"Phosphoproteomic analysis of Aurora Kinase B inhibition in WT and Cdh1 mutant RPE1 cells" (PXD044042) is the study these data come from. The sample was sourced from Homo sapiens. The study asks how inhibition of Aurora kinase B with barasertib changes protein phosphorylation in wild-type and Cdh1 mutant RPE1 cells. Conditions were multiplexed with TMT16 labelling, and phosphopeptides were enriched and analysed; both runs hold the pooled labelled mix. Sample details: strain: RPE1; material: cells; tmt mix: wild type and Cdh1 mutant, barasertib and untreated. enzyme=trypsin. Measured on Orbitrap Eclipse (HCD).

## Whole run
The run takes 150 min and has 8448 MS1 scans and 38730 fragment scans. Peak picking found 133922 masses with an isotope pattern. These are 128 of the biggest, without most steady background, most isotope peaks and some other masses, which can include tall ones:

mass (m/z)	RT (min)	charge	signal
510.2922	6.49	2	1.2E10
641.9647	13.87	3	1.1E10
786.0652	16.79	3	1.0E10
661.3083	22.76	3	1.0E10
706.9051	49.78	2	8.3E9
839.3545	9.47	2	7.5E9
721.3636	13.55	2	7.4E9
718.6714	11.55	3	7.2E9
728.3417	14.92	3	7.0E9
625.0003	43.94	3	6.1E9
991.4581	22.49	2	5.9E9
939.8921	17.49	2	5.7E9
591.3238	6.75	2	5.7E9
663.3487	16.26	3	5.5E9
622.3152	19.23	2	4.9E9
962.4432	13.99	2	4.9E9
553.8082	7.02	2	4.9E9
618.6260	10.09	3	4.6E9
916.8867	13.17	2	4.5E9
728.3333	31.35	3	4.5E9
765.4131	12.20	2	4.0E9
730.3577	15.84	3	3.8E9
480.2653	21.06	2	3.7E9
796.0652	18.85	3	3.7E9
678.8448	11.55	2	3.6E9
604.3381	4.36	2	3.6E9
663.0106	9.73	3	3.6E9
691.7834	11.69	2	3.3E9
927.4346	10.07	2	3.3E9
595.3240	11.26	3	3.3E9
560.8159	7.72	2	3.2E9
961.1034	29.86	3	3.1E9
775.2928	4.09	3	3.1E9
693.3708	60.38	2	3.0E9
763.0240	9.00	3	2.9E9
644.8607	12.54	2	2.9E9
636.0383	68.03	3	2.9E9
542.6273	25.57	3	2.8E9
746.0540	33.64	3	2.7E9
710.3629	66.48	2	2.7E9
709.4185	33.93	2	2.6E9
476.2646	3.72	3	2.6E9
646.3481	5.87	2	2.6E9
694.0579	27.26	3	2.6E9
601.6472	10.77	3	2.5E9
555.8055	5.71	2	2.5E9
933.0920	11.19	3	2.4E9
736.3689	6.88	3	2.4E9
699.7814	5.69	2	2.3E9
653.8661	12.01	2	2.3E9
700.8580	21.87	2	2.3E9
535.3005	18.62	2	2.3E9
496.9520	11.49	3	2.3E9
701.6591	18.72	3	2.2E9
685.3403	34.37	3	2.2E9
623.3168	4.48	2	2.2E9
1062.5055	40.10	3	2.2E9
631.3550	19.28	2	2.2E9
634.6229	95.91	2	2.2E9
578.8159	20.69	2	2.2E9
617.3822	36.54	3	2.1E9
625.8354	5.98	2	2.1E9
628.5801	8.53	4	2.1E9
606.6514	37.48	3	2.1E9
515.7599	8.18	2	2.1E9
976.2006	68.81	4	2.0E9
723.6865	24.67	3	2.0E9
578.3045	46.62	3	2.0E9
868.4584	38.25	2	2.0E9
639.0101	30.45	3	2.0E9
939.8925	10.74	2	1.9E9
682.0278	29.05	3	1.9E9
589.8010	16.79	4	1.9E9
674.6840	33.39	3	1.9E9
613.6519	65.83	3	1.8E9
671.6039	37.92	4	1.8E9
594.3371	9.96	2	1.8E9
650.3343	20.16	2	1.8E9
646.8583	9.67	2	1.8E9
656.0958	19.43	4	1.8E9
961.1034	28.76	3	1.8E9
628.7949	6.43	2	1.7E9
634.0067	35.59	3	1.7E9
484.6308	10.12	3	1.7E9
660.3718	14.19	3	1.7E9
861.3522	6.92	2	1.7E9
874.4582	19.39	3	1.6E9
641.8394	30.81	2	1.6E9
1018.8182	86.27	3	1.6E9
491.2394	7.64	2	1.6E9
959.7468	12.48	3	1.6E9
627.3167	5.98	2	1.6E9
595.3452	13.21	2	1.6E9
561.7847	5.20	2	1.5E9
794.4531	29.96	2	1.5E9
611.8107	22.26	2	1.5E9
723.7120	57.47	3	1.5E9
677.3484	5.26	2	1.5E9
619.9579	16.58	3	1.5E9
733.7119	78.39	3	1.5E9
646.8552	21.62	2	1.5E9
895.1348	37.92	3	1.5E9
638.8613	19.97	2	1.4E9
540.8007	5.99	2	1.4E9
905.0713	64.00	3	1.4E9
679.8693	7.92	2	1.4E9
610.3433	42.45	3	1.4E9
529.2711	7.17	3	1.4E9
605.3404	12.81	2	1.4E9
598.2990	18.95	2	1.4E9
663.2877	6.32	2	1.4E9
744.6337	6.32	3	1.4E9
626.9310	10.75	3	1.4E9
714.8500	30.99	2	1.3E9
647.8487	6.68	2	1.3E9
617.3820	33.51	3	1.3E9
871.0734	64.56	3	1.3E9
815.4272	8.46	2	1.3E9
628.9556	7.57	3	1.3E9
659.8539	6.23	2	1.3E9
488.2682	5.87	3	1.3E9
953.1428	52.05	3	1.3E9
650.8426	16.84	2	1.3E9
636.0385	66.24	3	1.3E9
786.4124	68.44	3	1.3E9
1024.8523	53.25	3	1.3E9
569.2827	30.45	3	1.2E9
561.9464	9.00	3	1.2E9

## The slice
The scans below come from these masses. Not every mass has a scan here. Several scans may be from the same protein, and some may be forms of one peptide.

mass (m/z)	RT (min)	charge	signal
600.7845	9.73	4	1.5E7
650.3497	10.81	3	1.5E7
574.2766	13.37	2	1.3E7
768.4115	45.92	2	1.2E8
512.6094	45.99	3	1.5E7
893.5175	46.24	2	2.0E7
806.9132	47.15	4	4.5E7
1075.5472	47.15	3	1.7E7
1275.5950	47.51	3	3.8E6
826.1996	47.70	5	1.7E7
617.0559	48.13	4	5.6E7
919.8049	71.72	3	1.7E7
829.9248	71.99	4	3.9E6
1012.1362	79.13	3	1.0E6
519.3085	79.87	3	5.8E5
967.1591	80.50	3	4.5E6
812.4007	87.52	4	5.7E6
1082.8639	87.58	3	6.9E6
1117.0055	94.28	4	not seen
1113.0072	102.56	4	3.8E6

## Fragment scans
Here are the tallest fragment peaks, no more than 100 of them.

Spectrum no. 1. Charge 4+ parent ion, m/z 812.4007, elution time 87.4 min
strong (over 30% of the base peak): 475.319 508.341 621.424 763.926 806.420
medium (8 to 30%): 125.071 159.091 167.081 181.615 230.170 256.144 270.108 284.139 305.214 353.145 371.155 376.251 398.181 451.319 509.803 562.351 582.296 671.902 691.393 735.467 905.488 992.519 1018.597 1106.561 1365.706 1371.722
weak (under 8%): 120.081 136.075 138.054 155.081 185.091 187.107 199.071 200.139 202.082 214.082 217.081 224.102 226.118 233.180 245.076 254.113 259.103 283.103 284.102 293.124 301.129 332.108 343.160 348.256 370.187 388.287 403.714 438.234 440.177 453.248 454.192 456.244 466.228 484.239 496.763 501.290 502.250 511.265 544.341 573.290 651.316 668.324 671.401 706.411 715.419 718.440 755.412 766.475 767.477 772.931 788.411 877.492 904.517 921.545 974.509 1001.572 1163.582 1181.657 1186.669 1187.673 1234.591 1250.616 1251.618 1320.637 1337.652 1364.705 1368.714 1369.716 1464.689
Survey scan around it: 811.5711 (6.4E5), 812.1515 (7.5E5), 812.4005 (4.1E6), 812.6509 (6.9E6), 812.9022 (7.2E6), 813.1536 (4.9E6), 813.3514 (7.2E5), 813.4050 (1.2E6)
Top hit: (tmtpro)-AVSEDVSNGSSGS(ph)PSPGDTLPWNLGK(tmtpro)
Match confidence: about even, 50%
Competing matches: (tmtpro)-AVSEDVSNGSSGSPS(ph)PGDTLPWNLGK(tmtpro) (about even, 40%)
Same sequence; the site is what is uncertain.
From: Isoform 2 of Plectin (PLEC, Q15149-2) (or a close relative)
Fragment annotation, assuming the first: 155.08 internal-PG | 159.09 imm. W | 167.08 internal-PS-18 | 185.09 internal-PS | 187.11 internal-VS | 199.07 internal-SE-18 | 202.08 internal-SN | 217.08 internal-SE | 245.08 internal-ED | 256.14 internal-PW-28 | 259.10 internal-SNG | 270.11 internal-PGD | 284.14 internal-PW | 301.13 internal-WN | 305.21 intact tag | 332.11 internal-SED | 348.26 a1 | 371.16 internal-PGDT | 376.25 b1 | 398.18 internal-PWN | 451.32 y1 | 454.19 internal-PSPGD | 475.32 b2 | 484.24 internal-PGDTL | 501.29 y6-17^2 | 508.34 y2 | 509.80 y6^2 | 511.27 internal-LPWN | 544.34 b3-18 | 562.35 b3 | 621.42 y3 | 691.39 b4 | 718.44 y4-17 | 735.47 y4 | 788.41 b5-18 | 806.42 b5 | 877.49 a6 | 904.52 y5-17 | 905.49 b6 | 921.55 y5 | 974.51 b7-18 | 992.52 b7 | 1001.57 y6-17 | 1018.60 y6 | 1106.56 b8 | 1163.58 b9 | 1250.62 b10 | 1251.62 b10 M+1 | 1337.65 b11

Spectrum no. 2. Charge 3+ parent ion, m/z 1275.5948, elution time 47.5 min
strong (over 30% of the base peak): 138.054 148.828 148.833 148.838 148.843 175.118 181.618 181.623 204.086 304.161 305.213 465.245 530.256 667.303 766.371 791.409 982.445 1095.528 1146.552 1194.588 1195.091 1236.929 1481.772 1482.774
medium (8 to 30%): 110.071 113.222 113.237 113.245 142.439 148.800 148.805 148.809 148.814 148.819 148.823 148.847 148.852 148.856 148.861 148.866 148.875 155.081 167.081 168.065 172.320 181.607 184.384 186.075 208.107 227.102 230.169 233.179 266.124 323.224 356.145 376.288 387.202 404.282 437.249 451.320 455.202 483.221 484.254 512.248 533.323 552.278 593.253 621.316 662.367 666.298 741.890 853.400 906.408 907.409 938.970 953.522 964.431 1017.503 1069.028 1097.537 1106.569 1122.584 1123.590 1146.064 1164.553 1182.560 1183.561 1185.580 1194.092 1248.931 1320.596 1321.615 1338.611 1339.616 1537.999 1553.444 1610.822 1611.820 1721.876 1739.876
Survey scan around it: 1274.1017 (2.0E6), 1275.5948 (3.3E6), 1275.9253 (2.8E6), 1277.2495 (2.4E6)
Top hit: (tmtpro)-C(cam)SDVSELSSS(ph)PPGPYHQEPYVC(cam)K(tmtpro)PEER with an M+2 precursor
Match confidence: highly likely, 85%
Competing matches: (tmtpro)-C(cam)SDVSELSS(ph)SPPGPYHQEPYVC(cam)K(tmtpro)PEER with an M+2 precursor (less likely, 10%)
Same sequence; the site is what is uncertain.
From: 5'-AMP-activated protein kinase subunit beta-1 (PRKAB1, Q9Y478)
Fragment annotation, assuming the first: 110.07 imm. H | 175.12 y1 | 304.16 y2 | 305.21 intact tag | 356.15 internal-PEE | 437.25 a1 | 455.20 internal-GPYH | 465.25 b1 | 512.25 y4-18 | 530.26 y4 | 552.28 b2 | 667.30 b3 | 766.37 b4 | 853.40 b5 | 964.43 b6-18 | 982.45 b6 | 1095.53 b7 | 1122.58 y6 | 1123.59 y6 M+1 | 1164.55 b8-18 | 1182.56 b8 | 1183.56 b8 M+1 | 1185.58 y17-17^2 | 1194.09 y17^2 | 1194.59 y17^2 M+1 | 1195.09 y17^2 M+2 | 1338.61 b10-98 | 1339.62 b10-98 M+1 | 1481.77 y9 | 1482.77 y9 M+1 | 1610.82 y10 | 1611.82 y10 M+1

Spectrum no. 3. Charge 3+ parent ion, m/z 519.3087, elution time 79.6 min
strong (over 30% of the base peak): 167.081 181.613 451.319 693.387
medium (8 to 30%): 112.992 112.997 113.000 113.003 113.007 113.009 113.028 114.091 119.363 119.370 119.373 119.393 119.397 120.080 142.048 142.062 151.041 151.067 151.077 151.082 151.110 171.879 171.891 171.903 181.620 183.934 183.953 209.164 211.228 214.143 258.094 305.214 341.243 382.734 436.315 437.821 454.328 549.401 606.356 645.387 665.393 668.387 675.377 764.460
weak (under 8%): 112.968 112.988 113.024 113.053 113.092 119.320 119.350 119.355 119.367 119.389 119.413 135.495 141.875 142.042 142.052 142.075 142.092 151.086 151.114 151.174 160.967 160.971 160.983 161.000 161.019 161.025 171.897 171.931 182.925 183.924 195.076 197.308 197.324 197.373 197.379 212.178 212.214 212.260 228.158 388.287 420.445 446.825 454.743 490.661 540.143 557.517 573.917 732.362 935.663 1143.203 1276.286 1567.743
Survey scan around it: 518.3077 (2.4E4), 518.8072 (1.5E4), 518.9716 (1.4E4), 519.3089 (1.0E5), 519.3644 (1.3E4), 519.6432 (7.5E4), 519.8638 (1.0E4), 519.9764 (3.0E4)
Top hit: unknown

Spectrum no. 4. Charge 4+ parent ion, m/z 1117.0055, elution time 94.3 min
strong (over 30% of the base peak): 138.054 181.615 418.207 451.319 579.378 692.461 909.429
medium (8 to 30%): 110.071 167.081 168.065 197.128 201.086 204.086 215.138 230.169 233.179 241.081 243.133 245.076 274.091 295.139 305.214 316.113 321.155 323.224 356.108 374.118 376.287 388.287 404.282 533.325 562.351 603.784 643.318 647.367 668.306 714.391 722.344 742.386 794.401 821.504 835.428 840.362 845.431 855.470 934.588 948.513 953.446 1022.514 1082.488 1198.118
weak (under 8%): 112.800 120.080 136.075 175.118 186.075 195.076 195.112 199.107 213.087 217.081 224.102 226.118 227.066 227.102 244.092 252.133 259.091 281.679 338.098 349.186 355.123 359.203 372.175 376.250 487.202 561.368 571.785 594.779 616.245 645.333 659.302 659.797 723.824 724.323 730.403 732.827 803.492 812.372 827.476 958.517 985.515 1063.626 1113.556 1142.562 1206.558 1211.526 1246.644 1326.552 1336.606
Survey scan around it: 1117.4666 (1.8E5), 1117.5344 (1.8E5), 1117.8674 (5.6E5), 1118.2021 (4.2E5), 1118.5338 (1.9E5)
Top hit: (tmtpro)-VENM(ox)DIS(ph)DEEEGGAPPPGS(ph)PQVLEEDEAELELQK(tmtpro)
Match confidence: highly likely, 90%
From: U4/U6.U5 tri-snRNP-associated protein 1 (SART1, O43290)
Fragment annotation: 226.12 internal-GAP | 244.09 internal-EGG | 252.13 internal-PPG | 281.68 y2-17^2 | 305.21 intact tag | 316.11 internal-EEG | 349.19 internal-PPPG | 356.11 internal-DEE-18 | 372.18 internal-LEE | 374.12 internal-DEE | 376.29 a1 | 404.28 b1 | 451.32 y1 | 487.20 internal-LEED | 533.33 b2 | 561.37 y2-18 | 562.35 y2-17 | 579.38 y2 | 647.37 b3 | 692.46 y3 | 730.40 b4-64 | 794.40 b4 | 803.49 y4-18 | 821.50 y4 | 845.43 b5-64 | 909.43 b5 | 934.59 y5 | 958.52 b6-64 | 1022.51 b6 | 1063.63 y6 | 1206.56 b8-98

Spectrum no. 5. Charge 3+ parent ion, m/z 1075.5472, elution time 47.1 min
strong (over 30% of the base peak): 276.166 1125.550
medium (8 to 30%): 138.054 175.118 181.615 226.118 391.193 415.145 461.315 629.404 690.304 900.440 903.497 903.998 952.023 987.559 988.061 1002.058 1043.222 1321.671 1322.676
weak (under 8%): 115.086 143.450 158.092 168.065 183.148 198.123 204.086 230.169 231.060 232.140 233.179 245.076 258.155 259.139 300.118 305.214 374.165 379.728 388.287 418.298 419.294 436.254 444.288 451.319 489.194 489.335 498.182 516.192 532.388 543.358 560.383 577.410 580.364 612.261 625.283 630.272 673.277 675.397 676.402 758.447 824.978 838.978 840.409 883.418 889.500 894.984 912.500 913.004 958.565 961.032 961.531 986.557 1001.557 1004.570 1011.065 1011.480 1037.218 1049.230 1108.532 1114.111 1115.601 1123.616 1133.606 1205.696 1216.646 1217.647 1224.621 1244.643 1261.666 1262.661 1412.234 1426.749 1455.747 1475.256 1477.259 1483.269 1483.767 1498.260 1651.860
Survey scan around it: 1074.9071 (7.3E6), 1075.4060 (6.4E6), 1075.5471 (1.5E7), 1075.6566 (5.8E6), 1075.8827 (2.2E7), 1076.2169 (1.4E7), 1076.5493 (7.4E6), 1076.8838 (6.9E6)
Top hit: (tmtpro)-RVS(ph)EVEEEK(tmtpro)EPVPQPLPSDDTR
Match confidence: almost certain, 99%
From: U4/U6.U5 tri-snRNP-associated protein 1 (SART1, O43290)
Fragment annotation: 158.09 y1-17 | 175.12 y1 | 198.12 internal-PQ-28 | 226.12 internal-PQ | 231.06 internal-DD | 258.16 y2-18 | 259.14 y2-17 | 276.17 y2 | 300.12 internal-PSD | 305.21 intact tag | 374.17 y3-17 | 379.73 b4-98^2 | 391.19 y3 | 415.15 internal-PSDD | 436.25 internal-PQPL | 461.32 b1 | 489.19 y4-17 | 516.19 internal-PSDDT | 532.39 a2 | 543.36 b2-17 | 560.38 b2 | 625.28 internal-PLPSDD | 629.40 b3-98 | 673.28 y6-17 | 690.30 y6 | 758.45 b4-98 | 838.98 b9-98^2 | 883.42 y8-17 | 900.44 y8 | 903.50 b10-98^2 | 904.00 b10-98^2 M+1 | 952.02 b11-98^2 | 986.56 b6-98 | 1001.56 b12-98^2 | 1002.06 b12-98^2 M+1 | 1011.48 y9-17 | 1108.53 y10-17 | 1114.11 b14-98^2 | 1115.60 b7-98 | 1125.55 y10 | 1224.62 y11 | 1244.64 b8-98 | 1321.67 y12 | 1322.68 y12 M+1

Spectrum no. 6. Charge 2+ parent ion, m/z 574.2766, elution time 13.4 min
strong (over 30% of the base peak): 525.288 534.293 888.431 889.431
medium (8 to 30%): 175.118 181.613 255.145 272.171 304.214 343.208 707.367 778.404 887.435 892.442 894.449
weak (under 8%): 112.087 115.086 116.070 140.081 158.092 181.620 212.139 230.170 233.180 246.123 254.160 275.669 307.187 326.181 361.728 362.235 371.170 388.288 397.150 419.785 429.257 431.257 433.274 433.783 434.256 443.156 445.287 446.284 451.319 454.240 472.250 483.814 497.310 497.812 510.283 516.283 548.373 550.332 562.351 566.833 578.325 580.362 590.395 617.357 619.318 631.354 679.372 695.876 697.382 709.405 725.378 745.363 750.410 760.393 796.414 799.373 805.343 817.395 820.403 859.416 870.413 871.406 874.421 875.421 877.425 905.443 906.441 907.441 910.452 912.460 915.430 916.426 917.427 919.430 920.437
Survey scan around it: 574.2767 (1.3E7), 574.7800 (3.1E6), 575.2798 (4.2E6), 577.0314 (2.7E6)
Top hit: (tmtpro)-GS(ph)FEAPR
Match confidence: almost certain, 99%
From: LIM domain-containing protein ajuba (AJUBA, Q96IF1)
Fragment annotation: 112.09 imm. R-17 | 158.09 y1-17 | 175.12 y1 | 254.16 y2-18 | 255.15 y2-17 | 272.17 y2 | 326.18 y3-17 | 343.21 y3 | 362.24 b1 | 431.26 b2-98 | 454.24 y4-18 | 472.25 y4 | 525.29 precursor-98^2 | 578.33 b3-98 | 619.32 y5 | 707.37 b4-98 | 778.40 b5-98 | 805.34 b4

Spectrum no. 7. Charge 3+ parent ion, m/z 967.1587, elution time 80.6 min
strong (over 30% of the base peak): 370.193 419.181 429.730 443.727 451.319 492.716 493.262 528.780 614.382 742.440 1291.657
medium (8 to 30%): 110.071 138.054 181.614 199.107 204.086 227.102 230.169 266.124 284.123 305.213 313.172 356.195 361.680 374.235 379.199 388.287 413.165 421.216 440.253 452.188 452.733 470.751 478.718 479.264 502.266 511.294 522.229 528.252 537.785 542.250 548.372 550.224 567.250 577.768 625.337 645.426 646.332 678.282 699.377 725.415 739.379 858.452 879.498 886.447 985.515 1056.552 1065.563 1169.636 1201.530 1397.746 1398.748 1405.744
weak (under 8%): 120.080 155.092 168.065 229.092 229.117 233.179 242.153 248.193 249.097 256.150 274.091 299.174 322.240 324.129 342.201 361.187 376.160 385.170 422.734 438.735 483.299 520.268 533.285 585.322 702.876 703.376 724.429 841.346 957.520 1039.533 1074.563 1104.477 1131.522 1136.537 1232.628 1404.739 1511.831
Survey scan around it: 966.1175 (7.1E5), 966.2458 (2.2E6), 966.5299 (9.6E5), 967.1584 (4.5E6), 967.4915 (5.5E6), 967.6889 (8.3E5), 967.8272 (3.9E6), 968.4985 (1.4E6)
Top hit: (tmtpro)-S(ph)HNNFVAILDLPEGEHQYK(tmtpro)
Match confidence: almost certain, 99%
From: 5'-AMP-activated protein kinase subunit beta-1 (PRKAB1, Q9Y478)
Fragment annotation: 110.07 imm. H | 120.08 imm. F | 199.11 internal-PE-28 | 227.10 internal-PE | 229.09 internal-NN | 229.12 internal-LD | 256.15 b2-98^2 | 266.12 internal-HQ | 284.12 internal-PEG | 305.21 intact tag | 313.17 b3-98^2 | 324.13 internal-GEH | 342.20 internal-ILD | 361.19 internal-NFV | 370.19 b4-98^2 | 376.16 internal-NNF | 413.17 internal-PEGE | 419.18 b4^2 | 440.25 y4^2 | 443.73 b5-98^2 | 451.32 y1 | 452.19 internal-GEHQ | 492.72 b5^2 | 493.26 b6-98^2 | 511.29 b2-98 | 528.78 b7-98^2 | 533.29 y6^2 | 542.25 b6^2 | 550.22 internal-PEGEH | 577.77 b7^2 | 585.32 b8-98^2 | 614.38 y2 | 625.34 b3-98 | 646.33 y8^2 | 678.28 internal-PEGEHQ | 699.38 b10-98^2 | 702.88 y9^2 | 703.38 y9^2 M+1 | 724.43 y3-18 | 725.42 y3-17 | 739.38 b4-98 | 742.44 y3 | 879.50 y4 | 886.45 b5-98 | 985.52 b6-98 | 1056.55 b7-98 | 1065.56 y6 | 1169.64 b8-98 | 1291.66 y8 | 1397.75 b10-98 | 1398.75 b10-98 M+1 | 1404.74 y9 | 1405.74 y9 M+1

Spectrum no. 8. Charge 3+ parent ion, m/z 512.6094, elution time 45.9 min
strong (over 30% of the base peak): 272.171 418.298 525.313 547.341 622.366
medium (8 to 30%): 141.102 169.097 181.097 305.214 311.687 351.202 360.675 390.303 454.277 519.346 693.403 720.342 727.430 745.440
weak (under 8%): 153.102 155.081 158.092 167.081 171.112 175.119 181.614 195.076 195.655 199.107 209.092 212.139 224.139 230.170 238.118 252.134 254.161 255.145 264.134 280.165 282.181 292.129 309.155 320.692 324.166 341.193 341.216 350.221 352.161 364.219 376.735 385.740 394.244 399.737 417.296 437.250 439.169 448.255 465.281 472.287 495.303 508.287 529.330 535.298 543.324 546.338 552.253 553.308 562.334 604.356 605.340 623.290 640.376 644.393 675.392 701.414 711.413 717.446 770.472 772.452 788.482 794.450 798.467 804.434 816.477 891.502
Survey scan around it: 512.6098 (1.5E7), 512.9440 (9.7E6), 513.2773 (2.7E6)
Top hit: (tmtpro)-LEPTAPALS(ph)PR
Match confidence: almost certain, 99%
From: LIM domain-containing protein ajuba (AJUBA, Q96IF1)
Fragment annotation: 141.10 internal-AP-28 | 158.09 y1-17 | 169.10 internal-AP | 171.11 internal-PT-28 | 175.12 y1 | 181.10 internal-PT-18 | 199.11 internal-PT | 254.16 y2-18 | 255.15 y2-17 | 272.17 y2 | 282.18 internal-PAL | 305.21 intact tag | 311.69 y6-98^2 | 341.19 y3-98 | 352.16 y6-17^2 | 360.68 y6^2 | 390.30 a1 | 418.30 b1 | 439.17 y3 | 454.28 y4-98 | 519.35 a2 | 525.31 y5-98 | 529.33 b2-18 | 547.34 b2 | 552.25 y4 | 622.37 y6-98 | 623.29 y5 | 644.39 b3 | 693.40 y7-98 | 717.45 a4 | 720.34 y6 | 727.43 b4-18 | 745.44 b4 | 788.48 a5 | 794.45 y8-98 | 798.47 b5-18 | 816.48 b5 | 891.50 y9-98

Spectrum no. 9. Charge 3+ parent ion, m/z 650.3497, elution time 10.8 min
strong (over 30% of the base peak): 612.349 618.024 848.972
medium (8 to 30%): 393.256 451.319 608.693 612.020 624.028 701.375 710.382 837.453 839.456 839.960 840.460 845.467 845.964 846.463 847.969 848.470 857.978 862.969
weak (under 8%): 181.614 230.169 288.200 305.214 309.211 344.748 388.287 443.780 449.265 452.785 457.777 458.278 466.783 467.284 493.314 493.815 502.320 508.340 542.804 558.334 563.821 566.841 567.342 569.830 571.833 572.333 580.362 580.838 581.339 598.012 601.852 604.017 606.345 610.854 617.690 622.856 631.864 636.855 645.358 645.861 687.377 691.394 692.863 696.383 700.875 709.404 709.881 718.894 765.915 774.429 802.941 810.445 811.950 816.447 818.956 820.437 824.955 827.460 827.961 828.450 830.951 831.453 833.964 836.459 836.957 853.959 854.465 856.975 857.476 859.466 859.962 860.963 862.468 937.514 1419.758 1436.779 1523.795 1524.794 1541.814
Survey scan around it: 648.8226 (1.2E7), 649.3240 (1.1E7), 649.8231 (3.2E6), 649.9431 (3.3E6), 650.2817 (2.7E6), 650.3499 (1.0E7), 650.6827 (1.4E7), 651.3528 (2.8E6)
Top hit: (tmtpro)-RRVS(ph)EVEEEK(tmtpro)
Match confidence: highly likely, 90%
From: U4/U6.U5 tri-snRNP-associated protein 1 (SART1, O43290)
Fragment annotation: 305.21 intact tag | 309.21 b2^2 | 393.26 b4-98^2 | 451.32 y1 | 457.78 b5-98^2 | 458.28 b5-98^2 M+1 | 571.83 b7-98^2 | 580.36 y2 | 617.69 precursor-98^3 | 691.39 y3-18 | 700.88 b9-98^2 | 709.40 y3 | 820.44 y4-18 | 937.51 y5

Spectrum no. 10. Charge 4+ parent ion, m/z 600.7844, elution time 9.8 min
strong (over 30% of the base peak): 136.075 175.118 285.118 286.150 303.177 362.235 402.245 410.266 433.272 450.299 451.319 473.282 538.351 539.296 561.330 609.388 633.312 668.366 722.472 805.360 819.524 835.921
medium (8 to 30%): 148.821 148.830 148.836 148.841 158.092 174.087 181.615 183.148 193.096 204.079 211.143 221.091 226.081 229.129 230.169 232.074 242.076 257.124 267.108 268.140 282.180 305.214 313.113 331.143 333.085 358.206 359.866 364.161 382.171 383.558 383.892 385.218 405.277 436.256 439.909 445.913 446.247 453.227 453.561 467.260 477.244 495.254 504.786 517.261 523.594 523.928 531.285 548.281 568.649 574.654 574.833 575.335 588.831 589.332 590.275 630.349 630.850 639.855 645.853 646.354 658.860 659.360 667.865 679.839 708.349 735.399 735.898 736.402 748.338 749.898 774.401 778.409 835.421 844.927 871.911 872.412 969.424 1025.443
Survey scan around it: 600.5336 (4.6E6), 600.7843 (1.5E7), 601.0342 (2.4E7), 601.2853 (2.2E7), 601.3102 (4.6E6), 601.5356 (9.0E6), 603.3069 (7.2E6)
Top hit: (tmtpro)-GAQPGRHS(ph)VTGYGDC(cam)AVGAR
Match confidence: almost certain, 98%
From: LIM domain-containing protein ajuba (AJUBA, Q96IF1)
Fragment annotation: 136.08 imm. Y | 158.09 y1-17 | 175.12 y1 | 193.10 internal-GY-28 | 204.08 internal-C(cam)A-28 | 221.09 internal-GY | 229.13 y2-17 | 232.07 internal-C(cam)A | 286.15 y3-17 | 303.18 y3 | 305.21 intact tag | 331.14 internal-C(cam)AV | 333.09 internal-GDC(cam) | 362.24 b1 | 385.22 y4-17 | 402.25 y4 | 405.28 a2 | 433.27 b2 | 436.26 b6^2 | 473.28 y5 | 504.79 b7^2 | 539.30 b8-98^2 | 561.33 b3 | 588.83 b9-98^2 | 589.33 b9-98^2 M+1 | 633.31 y6 | 667.87 b11-98^2 | 668.37 b11-98^2 M+1 | 748.34 y7 | 805.36 y8 | 835.42 b14-98^2 | 1025.44 y10

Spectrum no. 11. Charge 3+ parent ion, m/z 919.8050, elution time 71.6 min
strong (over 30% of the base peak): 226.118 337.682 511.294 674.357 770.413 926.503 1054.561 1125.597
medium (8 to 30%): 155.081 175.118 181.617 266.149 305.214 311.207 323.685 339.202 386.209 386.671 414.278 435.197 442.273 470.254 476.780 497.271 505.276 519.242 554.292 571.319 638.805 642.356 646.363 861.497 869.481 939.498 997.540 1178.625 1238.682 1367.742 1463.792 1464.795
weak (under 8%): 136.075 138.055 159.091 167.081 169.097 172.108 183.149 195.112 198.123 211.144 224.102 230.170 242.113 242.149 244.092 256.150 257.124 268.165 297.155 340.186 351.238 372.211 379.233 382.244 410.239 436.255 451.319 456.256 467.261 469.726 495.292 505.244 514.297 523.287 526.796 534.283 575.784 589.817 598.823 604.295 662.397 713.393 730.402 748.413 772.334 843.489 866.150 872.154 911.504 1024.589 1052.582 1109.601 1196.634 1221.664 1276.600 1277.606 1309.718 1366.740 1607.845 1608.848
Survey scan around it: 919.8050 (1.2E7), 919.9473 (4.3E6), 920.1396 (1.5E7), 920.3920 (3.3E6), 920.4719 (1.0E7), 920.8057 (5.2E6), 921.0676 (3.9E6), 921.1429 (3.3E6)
Top hit: (tmtpro)-HS(ph)YPPALGSPGALAGAGVGAAGPLER
Match confidence: almost certain, 99%
From: LIM domain-containing protein ajuba (AJUBA, Q96IF1)
Fragment annotation: 136.08 imm. Y | 155.08 internal-PG | 169.10 internal-PA | 175.12 y1 | 183.15 internal-PL-28 | 195.11 internal-PP | 211.14 internal-PL | 224.10 internal-GSP-18 | 226.12 internal-PGA | 242.11 internal-GSP | 242.15 internal-ALG | 256.15 b2-98^2 | 257.12 internal-AGAG | 266.15 internal-PPA | 268.17 internal-GPL | 297.16 internal-AAGP | 305.21 intact tag | 337.68 b3-98^2 | 339.20 internal-PALG | 340.19 internal-PLE | 379.23 internal-PPAL | 386.21 b4-98^2 | 386.67 b3^2 | 410.24 internal-PGALA | 414.28 a1 | 435.20 b4^2 | 436.26 internal-PPALG | 442.27 b1 | 467.26 internal-PGALAG | 470.25 b6-98^2 | 497.27 y4-17 | 511.29 b2-98 | 514.30 y4 | 519.24 b6^2 | 523.29 internal-PPALGS | 526.80 b7-98^2 | 554.29 y5-17 | 571.32 y5 | 575.78 b7^2 | 598.82 b9-98^2 | 604.30 b8^2 | 638.81 b9-18^2 | 642.36 y6 | 646.36 y15-18^2 | 674.36 b3-98 | 713.39 y7 | 770.41 y8 | 772.33 b3 | 869.48 y9 | 926.50 y10 | 939.50 b6-98 | 997.54 y11 | 1052.58 b7-98 | 1054.56 y12 | 1109.60 b8-98 | 1125.60 y13 | 1196.63 b9-98 | 1221.66 y14-17 | 1238.68 y14 | 1276.60 b9-18 | 1277.61 b9-18 M+1 | 1309.72 y15 | 1366.74 y16 | 1367.74 y16 M+1 | 1463.79 y17 | 1464.80 y17 M+1 | 1607.85 y19 | 1608.85 y19 M+1

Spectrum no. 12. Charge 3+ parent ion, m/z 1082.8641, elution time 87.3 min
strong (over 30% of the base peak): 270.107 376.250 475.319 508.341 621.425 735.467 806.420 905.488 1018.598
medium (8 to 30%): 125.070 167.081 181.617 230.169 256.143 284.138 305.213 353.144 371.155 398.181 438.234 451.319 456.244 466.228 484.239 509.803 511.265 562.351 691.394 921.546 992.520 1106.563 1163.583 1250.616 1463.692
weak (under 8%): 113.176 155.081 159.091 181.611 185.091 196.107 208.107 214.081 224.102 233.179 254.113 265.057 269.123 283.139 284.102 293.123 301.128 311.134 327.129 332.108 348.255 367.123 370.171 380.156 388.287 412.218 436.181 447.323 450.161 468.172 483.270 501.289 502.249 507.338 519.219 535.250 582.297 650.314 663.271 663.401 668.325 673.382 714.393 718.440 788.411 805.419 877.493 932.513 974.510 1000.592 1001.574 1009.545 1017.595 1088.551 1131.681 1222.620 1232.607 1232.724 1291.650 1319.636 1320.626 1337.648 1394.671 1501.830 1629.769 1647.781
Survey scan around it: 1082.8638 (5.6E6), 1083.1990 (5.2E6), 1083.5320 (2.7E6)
Top hit: (tmtpro)-AVSEDVSNGSSGS(ph)PSPGDTLPWNLGK(tmtpro)
Match confidence: more likely than not, 65%
Competing matches: (tmtpro)-AVSEDVSNGSSGSPS(ph)PGDTLPWNLGK(tmtpro) (less likely, 30%)
Same sequence; the site is what is uncertain.
From: Isoform 2 of Plectin (PLEC, Q15149-2) (or a close relative)
Fragment annotation, assuming the first: 155.08 internal-PG | 159.09 imm. W | 167.08 internal-PS-18 | 185.09 internal-PS | 256.14 internal-PW-28 | 265.06 internal-S(ph)P | 270.11 internal-PGD | 284.14 internal-PW | 301.13 internal-WN | 305.21 intact tag | 332.11 internal-SED | 348.26 a1 | 371.16 internal-PGDT | 376.25 b1 | 398.18 internal-PWN | 447.32 a2 | 451.32 y1 | 475.32 b2 | 484.24 internal-PGDTL | 501.29 y6-17^2 | 508.34 y2 | 509.80 y6^2 | 511.27 internal-LPWN | 562.35 b3 | 621.43 y3 | 663.40 a4 | 673.38 b4-18 | 691.39 b4 | 718.44 y4-17 | 735.47 y4 | 788.41 b5-18 | 806.42 b5 | 877.49 a6 | 905.49 b6 | 921.55 y5 | 974.51 b7-18 | 992.52 b7 | 1001.57 y6-17 | 1018.60 y6 | 1088.55 b8-18 | 1106.56 b8 | 1131.68 y7 | 1163.58 b9 | 1222.62 a10 | 1232.61 b10-18 | 1232.72 y8 | 1250.62 b10 | 1319.64 b11-18 | 1320.63 b11-17 | 1337.65 b11 | 1394.67 b12 | 1463.69 b13-98 | 1501.83 y11 | 1647.78 b15-98

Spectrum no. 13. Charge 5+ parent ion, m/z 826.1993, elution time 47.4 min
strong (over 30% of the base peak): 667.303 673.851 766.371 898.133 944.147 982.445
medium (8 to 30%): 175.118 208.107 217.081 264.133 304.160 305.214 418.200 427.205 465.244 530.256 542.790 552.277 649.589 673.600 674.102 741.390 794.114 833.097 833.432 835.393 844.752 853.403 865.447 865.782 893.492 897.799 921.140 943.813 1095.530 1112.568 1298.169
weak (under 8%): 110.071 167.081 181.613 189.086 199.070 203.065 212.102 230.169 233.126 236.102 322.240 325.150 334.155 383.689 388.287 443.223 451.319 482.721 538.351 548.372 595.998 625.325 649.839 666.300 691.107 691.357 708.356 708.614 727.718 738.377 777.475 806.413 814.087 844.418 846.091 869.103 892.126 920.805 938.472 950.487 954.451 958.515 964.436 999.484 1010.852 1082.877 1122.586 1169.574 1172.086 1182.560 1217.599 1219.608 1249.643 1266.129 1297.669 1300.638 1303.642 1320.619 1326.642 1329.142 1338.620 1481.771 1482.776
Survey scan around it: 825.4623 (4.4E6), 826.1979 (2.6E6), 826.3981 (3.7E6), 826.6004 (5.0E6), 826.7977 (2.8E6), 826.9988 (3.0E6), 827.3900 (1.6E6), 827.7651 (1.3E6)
Top hit: (tmtpro)-C(cam)SDVSELSSS(ph)PPGPYHQEPYVC(cam)K(tmtpro)PEERFR with an M+1 precursor
Match confidence: about even, 55%
Competing matches: (tmtpro)-C(cam)SDVSELSS(ph)SPPGPYHQEPYVC(cam)K(tmtpro)PEERFR with an M+1 precursor (less likely, 20%); (tmtpro)-C(cam)SDVSELSSSPPGPYHQEPY(ph)VC(cam)K(tmtpro)PEERFR with an M+1 precursor (less likely, 5%)
Same sequence; the site is what is uncertain.
From: 5'-AMP-activated protein kinase subunit beta-1 (PRKAB1, Q9Y478)
Fragment annotation, assuming the first: 110.07 imm. H | 175.12 y1 | 305.21 intact tag | 465.24 b1 | 552.28 b2 | 667.30 b3 | 738.38 a4 | 766.37 b4 | 833.43 y6 | 835.39 b5-18 | 853.40 b5 | 954.45 a6 | 964.44 b6-18 | 982.45 b6 | 1095.53 b7 | 1182.56 b8 | 1338.62 b10-98

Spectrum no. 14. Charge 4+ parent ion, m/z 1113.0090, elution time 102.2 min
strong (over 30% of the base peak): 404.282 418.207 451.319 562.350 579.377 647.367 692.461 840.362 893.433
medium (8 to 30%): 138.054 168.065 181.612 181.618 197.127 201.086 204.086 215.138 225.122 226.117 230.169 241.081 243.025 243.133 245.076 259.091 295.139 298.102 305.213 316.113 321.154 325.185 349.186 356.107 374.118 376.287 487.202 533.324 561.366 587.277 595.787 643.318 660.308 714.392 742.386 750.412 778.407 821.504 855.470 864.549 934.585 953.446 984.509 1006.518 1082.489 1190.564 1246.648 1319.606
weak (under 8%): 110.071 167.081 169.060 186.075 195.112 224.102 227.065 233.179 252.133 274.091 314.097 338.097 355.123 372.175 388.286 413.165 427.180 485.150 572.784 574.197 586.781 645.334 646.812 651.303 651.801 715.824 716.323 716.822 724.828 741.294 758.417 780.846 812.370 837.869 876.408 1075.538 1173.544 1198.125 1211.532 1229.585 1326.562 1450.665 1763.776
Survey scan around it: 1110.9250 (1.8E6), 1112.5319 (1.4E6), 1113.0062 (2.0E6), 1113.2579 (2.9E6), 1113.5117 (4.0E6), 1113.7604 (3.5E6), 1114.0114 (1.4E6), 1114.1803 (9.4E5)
Compared with scan 4, this peptide measures about 15.99 Da lighter. Recurring here: that scan's b1, b2, b3, y1, y2, y3, y4 and y5. Moved by the same mass: scan 4's b4 to 778.41, b5 to 893.43, b6 to 1006.52.
Top hit: (tmtpro)-VENMDIS(ph)DEEEGGAPPPGS(ph)PQVLEEDEAELELQK(tmtpro)
Match confidence: highly likely, 90%
From: U4/U6.U5 tri-snRNP-associated protein 1 (SART1, O43290)
Fragment annotation: 226.12 internal-GAP | 252.13 internal-PPG | 298.10 internal-EEG-18 | 305.21 intact tag | 316.11 internal-EEG | 325.19 internal-PQV | 349.19 internal-PPPG | 356.11 internal-DEE-18 | 372.18 internal-LEE | 374.12 internal-DEE | 376.29 a1 | 404.28 b1 | 451.32 y1 | 487.20 internal-LEED | 533.32 b2 | 561.37 y2-18 | 562.35 y2-17 | 579.38 y2 | 647.37 b3 | 692.46 y3 | 750.41 a4 | 778.41 b4 | 821.50 y4 | 876.41 b5-17 | 893.43 b5 | 934.59 y5 | 1006.52 b6 | 1075.54 b7-98 | 1190.56 b8-98 | 1319.61 b9-98

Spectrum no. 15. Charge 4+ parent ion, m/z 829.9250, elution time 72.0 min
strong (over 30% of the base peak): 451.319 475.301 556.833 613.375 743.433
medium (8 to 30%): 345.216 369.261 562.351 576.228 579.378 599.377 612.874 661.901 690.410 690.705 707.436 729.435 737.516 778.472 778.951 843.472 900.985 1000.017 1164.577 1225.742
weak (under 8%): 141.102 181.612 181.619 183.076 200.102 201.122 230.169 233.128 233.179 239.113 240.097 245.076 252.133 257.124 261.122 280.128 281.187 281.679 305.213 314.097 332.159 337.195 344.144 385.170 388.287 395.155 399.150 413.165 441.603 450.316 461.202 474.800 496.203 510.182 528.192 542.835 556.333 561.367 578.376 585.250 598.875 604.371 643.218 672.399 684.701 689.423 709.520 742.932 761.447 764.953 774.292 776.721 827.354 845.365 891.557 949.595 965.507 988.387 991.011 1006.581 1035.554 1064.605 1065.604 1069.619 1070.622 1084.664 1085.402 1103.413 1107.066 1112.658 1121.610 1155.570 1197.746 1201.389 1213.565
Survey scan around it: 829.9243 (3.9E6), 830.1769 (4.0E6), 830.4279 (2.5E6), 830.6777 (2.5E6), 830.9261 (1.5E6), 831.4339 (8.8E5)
Top hit: (tmtpro)-K(tmtpro)PDYLPYAEDES(ph)VDDLAQQK(tmtpro)
Match confidence: almost certain, 99%
From: U4/U6.U5 tri-snRNP-associated protein 1 (SART1, O43290)
Fragment annotation: 200.10 internal-AQ | 233.13 internal-PY-28 | 245.08 internal-ED | 257.12 internal-QQ | 261.12 internal-PY | 281.68 y2-17^2 | 305.21 intact tag | 332.16 internal-PYA | 344.14 internal-DDL | 369.26 b1^2 | 451.32 y1 | 461.20 internal-PYAE | 475.30 b3^2 | 556.83 b4^2 | 561.37 y2-18 | 562.35 y2-17 | 576.23 internal-PYAED | 579.38 y2 | 604.37 b5-18^2 | 613.38 b5^2 | 661.90 b6^2 | 689.42 y3-18 | 690.41 y3-17 | 707.44 y3 | 709.52 a1 | 737.52 b1 | 743.43 b7^2 | 761.45 y4-17 | 778.47 y4 | 778.95 b8^2 | 843.47 b9^2 | 891.56 y5 | 900.99 b10^2 | 949.60 b3 | 965.51 b11^2 | 1000.02 b12-98^2 | 1006.58 y6 | 1084.66 a4 | 1107.07 b14-98^2 | 1112.66 b4 | 1121.61 y7 | 1164.58 b15-98^2 | 1197.75 a5 | 1213.57 b15^2 | 1225.74 b5

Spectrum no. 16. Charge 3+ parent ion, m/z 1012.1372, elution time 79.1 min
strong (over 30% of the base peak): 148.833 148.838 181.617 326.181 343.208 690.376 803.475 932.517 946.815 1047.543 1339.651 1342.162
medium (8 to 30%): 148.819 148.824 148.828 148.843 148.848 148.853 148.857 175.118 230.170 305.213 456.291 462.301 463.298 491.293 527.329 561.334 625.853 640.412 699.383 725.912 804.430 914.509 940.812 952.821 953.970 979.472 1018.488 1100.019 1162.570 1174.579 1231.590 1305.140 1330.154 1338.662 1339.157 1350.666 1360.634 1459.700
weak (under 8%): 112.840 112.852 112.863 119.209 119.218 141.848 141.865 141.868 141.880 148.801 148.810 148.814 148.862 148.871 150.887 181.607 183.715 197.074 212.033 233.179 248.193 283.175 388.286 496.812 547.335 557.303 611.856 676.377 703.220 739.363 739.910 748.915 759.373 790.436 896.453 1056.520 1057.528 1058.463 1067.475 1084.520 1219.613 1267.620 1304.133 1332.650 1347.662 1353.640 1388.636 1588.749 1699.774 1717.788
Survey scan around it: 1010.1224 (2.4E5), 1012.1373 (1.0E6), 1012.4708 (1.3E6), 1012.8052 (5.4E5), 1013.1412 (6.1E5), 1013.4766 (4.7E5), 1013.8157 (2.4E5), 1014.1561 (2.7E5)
Top hit: (tmtpro)-WK(tmtpro)S(ph)EEEVES(ph)DDEYLALPAR
Match confidence: almost certain, 99%
From: Centrosomal protein of 68 kDa (CEP68, Q76N32)
Fragment annotation: 175.12 y1 | 305.21 intact tag | 326.18 y3-17 | 343.21 y3 | 456.29 y4 | 462.30 b2^2 | 463.30 a1 | 491.29 b1 | 496.81 b3-98^2 | 527.33 y5 | 561.33 b4-98^2 | 625.85 b5-98^2 | 640.41 y6 | 690.38 b6-98^2 | 739.36 b6^2 | 739.91 b7-98^2 | 803.48 y7 | 804.43 b8-98^2 | 914.51 y8-18 | 932.52 y8 | 979.47 precursor-98^3 | 1047.54 y9 | 1067.48 b12-98^2 | 1162.57 y10 | 1231.59 y11-98 | 1360.63 y12-98 | 1459.70 b6-18 | 1588.75 y14-98 | 1717.79 y15-98

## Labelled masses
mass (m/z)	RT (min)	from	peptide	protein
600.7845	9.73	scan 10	(tmtpro)-GAQPGRHS(ph)VTGYGDC(cam)AVGAR	AJUBA
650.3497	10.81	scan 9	(tmtpro)-RRVS(ph)EVEEEK(tmtpro)	SART1
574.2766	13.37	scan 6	(tmtpro)-GS(ph)FEAPR	AJUBA
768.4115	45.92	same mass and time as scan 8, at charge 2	(tmtpro)-LEPTAPALS(ph)PR	AJUBA
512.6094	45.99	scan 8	(tmtpro)-LEPTAPALS(ph)PR	AJUBA
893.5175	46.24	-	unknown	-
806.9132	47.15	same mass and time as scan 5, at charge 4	(tmtpro)-RVS(ph)EVEEEK(tmtpro)EPVPQPLPSDDTR	SART1
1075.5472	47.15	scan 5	(tmtpro)-RVS(ph)EVEEEK(tmtpro)EPVPQPLPSDDTR	SART1
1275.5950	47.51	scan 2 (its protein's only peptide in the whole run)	(tmtpro)-C(cam)SDVSELSSS(ph)PPGPYHQEPYVC(cam)K(tmtpro)PEER with an M+2 precursor (site uncertain)	PRKAB1 (rests on one peptide)
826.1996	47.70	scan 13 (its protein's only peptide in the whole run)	(tmtpro)-C(cam)SDVSELSSS(ph)PPGPYHQEPYVC(cam)K(tmtpro)PEERFR with an M+1 precursor (site uncertain)	PRKAB1 (rests on one peptide)
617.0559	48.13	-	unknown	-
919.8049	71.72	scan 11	(tmtpro)-HS(ph)YPPALGSPGALAGAGVGAAGPLER	AJUBA
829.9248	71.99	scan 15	(tmtpro)-K(tmtpro)PDYLPYAEDES(ph)VDDLAQQK(tmtpro)	SART1
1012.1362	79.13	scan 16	(tmtpro)-WK(tmtpro)S(ph)EEEVES(ph)DDEYLALPAR	CEP68
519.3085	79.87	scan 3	unknown	-
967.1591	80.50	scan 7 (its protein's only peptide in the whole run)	(tmtpro)-S(ph)HNNFVAILDLPEGEHQYK(tmtpro)	PRKAB1 (rests on one peptide)
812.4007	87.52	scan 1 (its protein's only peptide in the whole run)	(tmtpro)-AVSEDVSNGSSGS(ph)PSPGDTLPWNLGK(tmtpro) (site uncertain)	PLEC (or a close relative) (rests on one peptide)
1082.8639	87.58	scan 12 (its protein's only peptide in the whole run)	(tmtpro)-AVSEDVSNGSSGS(ph)PSPGDTLPWNLGK(tmtpro) (site uncertain)	PLEC (or a close relative) (rests on one peptide)
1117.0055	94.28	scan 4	(tmtpro)-VENM(ox)DIS(ph)DEEEGGAPPPGS(ph)PQVLEEDEAELELQK(tmtpro)	SART1
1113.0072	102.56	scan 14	(tmtpro)-VENMDIS(ph)DEEEGGAPPPGS(ph)PQVLEEDEAELELQK(tmtpro)	SART1

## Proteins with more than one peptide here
- Scans 2, 7 and 13: 3 peptides of 5'-AMP-activated protein kinase subunit beta-1 (PRKAB1, Q9Y478). These scans cover residues 108-126 and 173-201 of its 270 residues.
- Scans 4, 5, 9, 14 and 15: 4 peptides of U4/U6.U5 tri-snRNP-associated protein 1 (SART1, O43290). These scans cover residues 310-329 and 445-501 of its 800 residues.
- Scans 6, 8, 10 and 11: 4 peptides of LIM domain-containing protein ajuba (AJUBA, Q96IF1). These scans cover residues 78-84, 111-121, 229-254 and 256-275 of its 538 residues.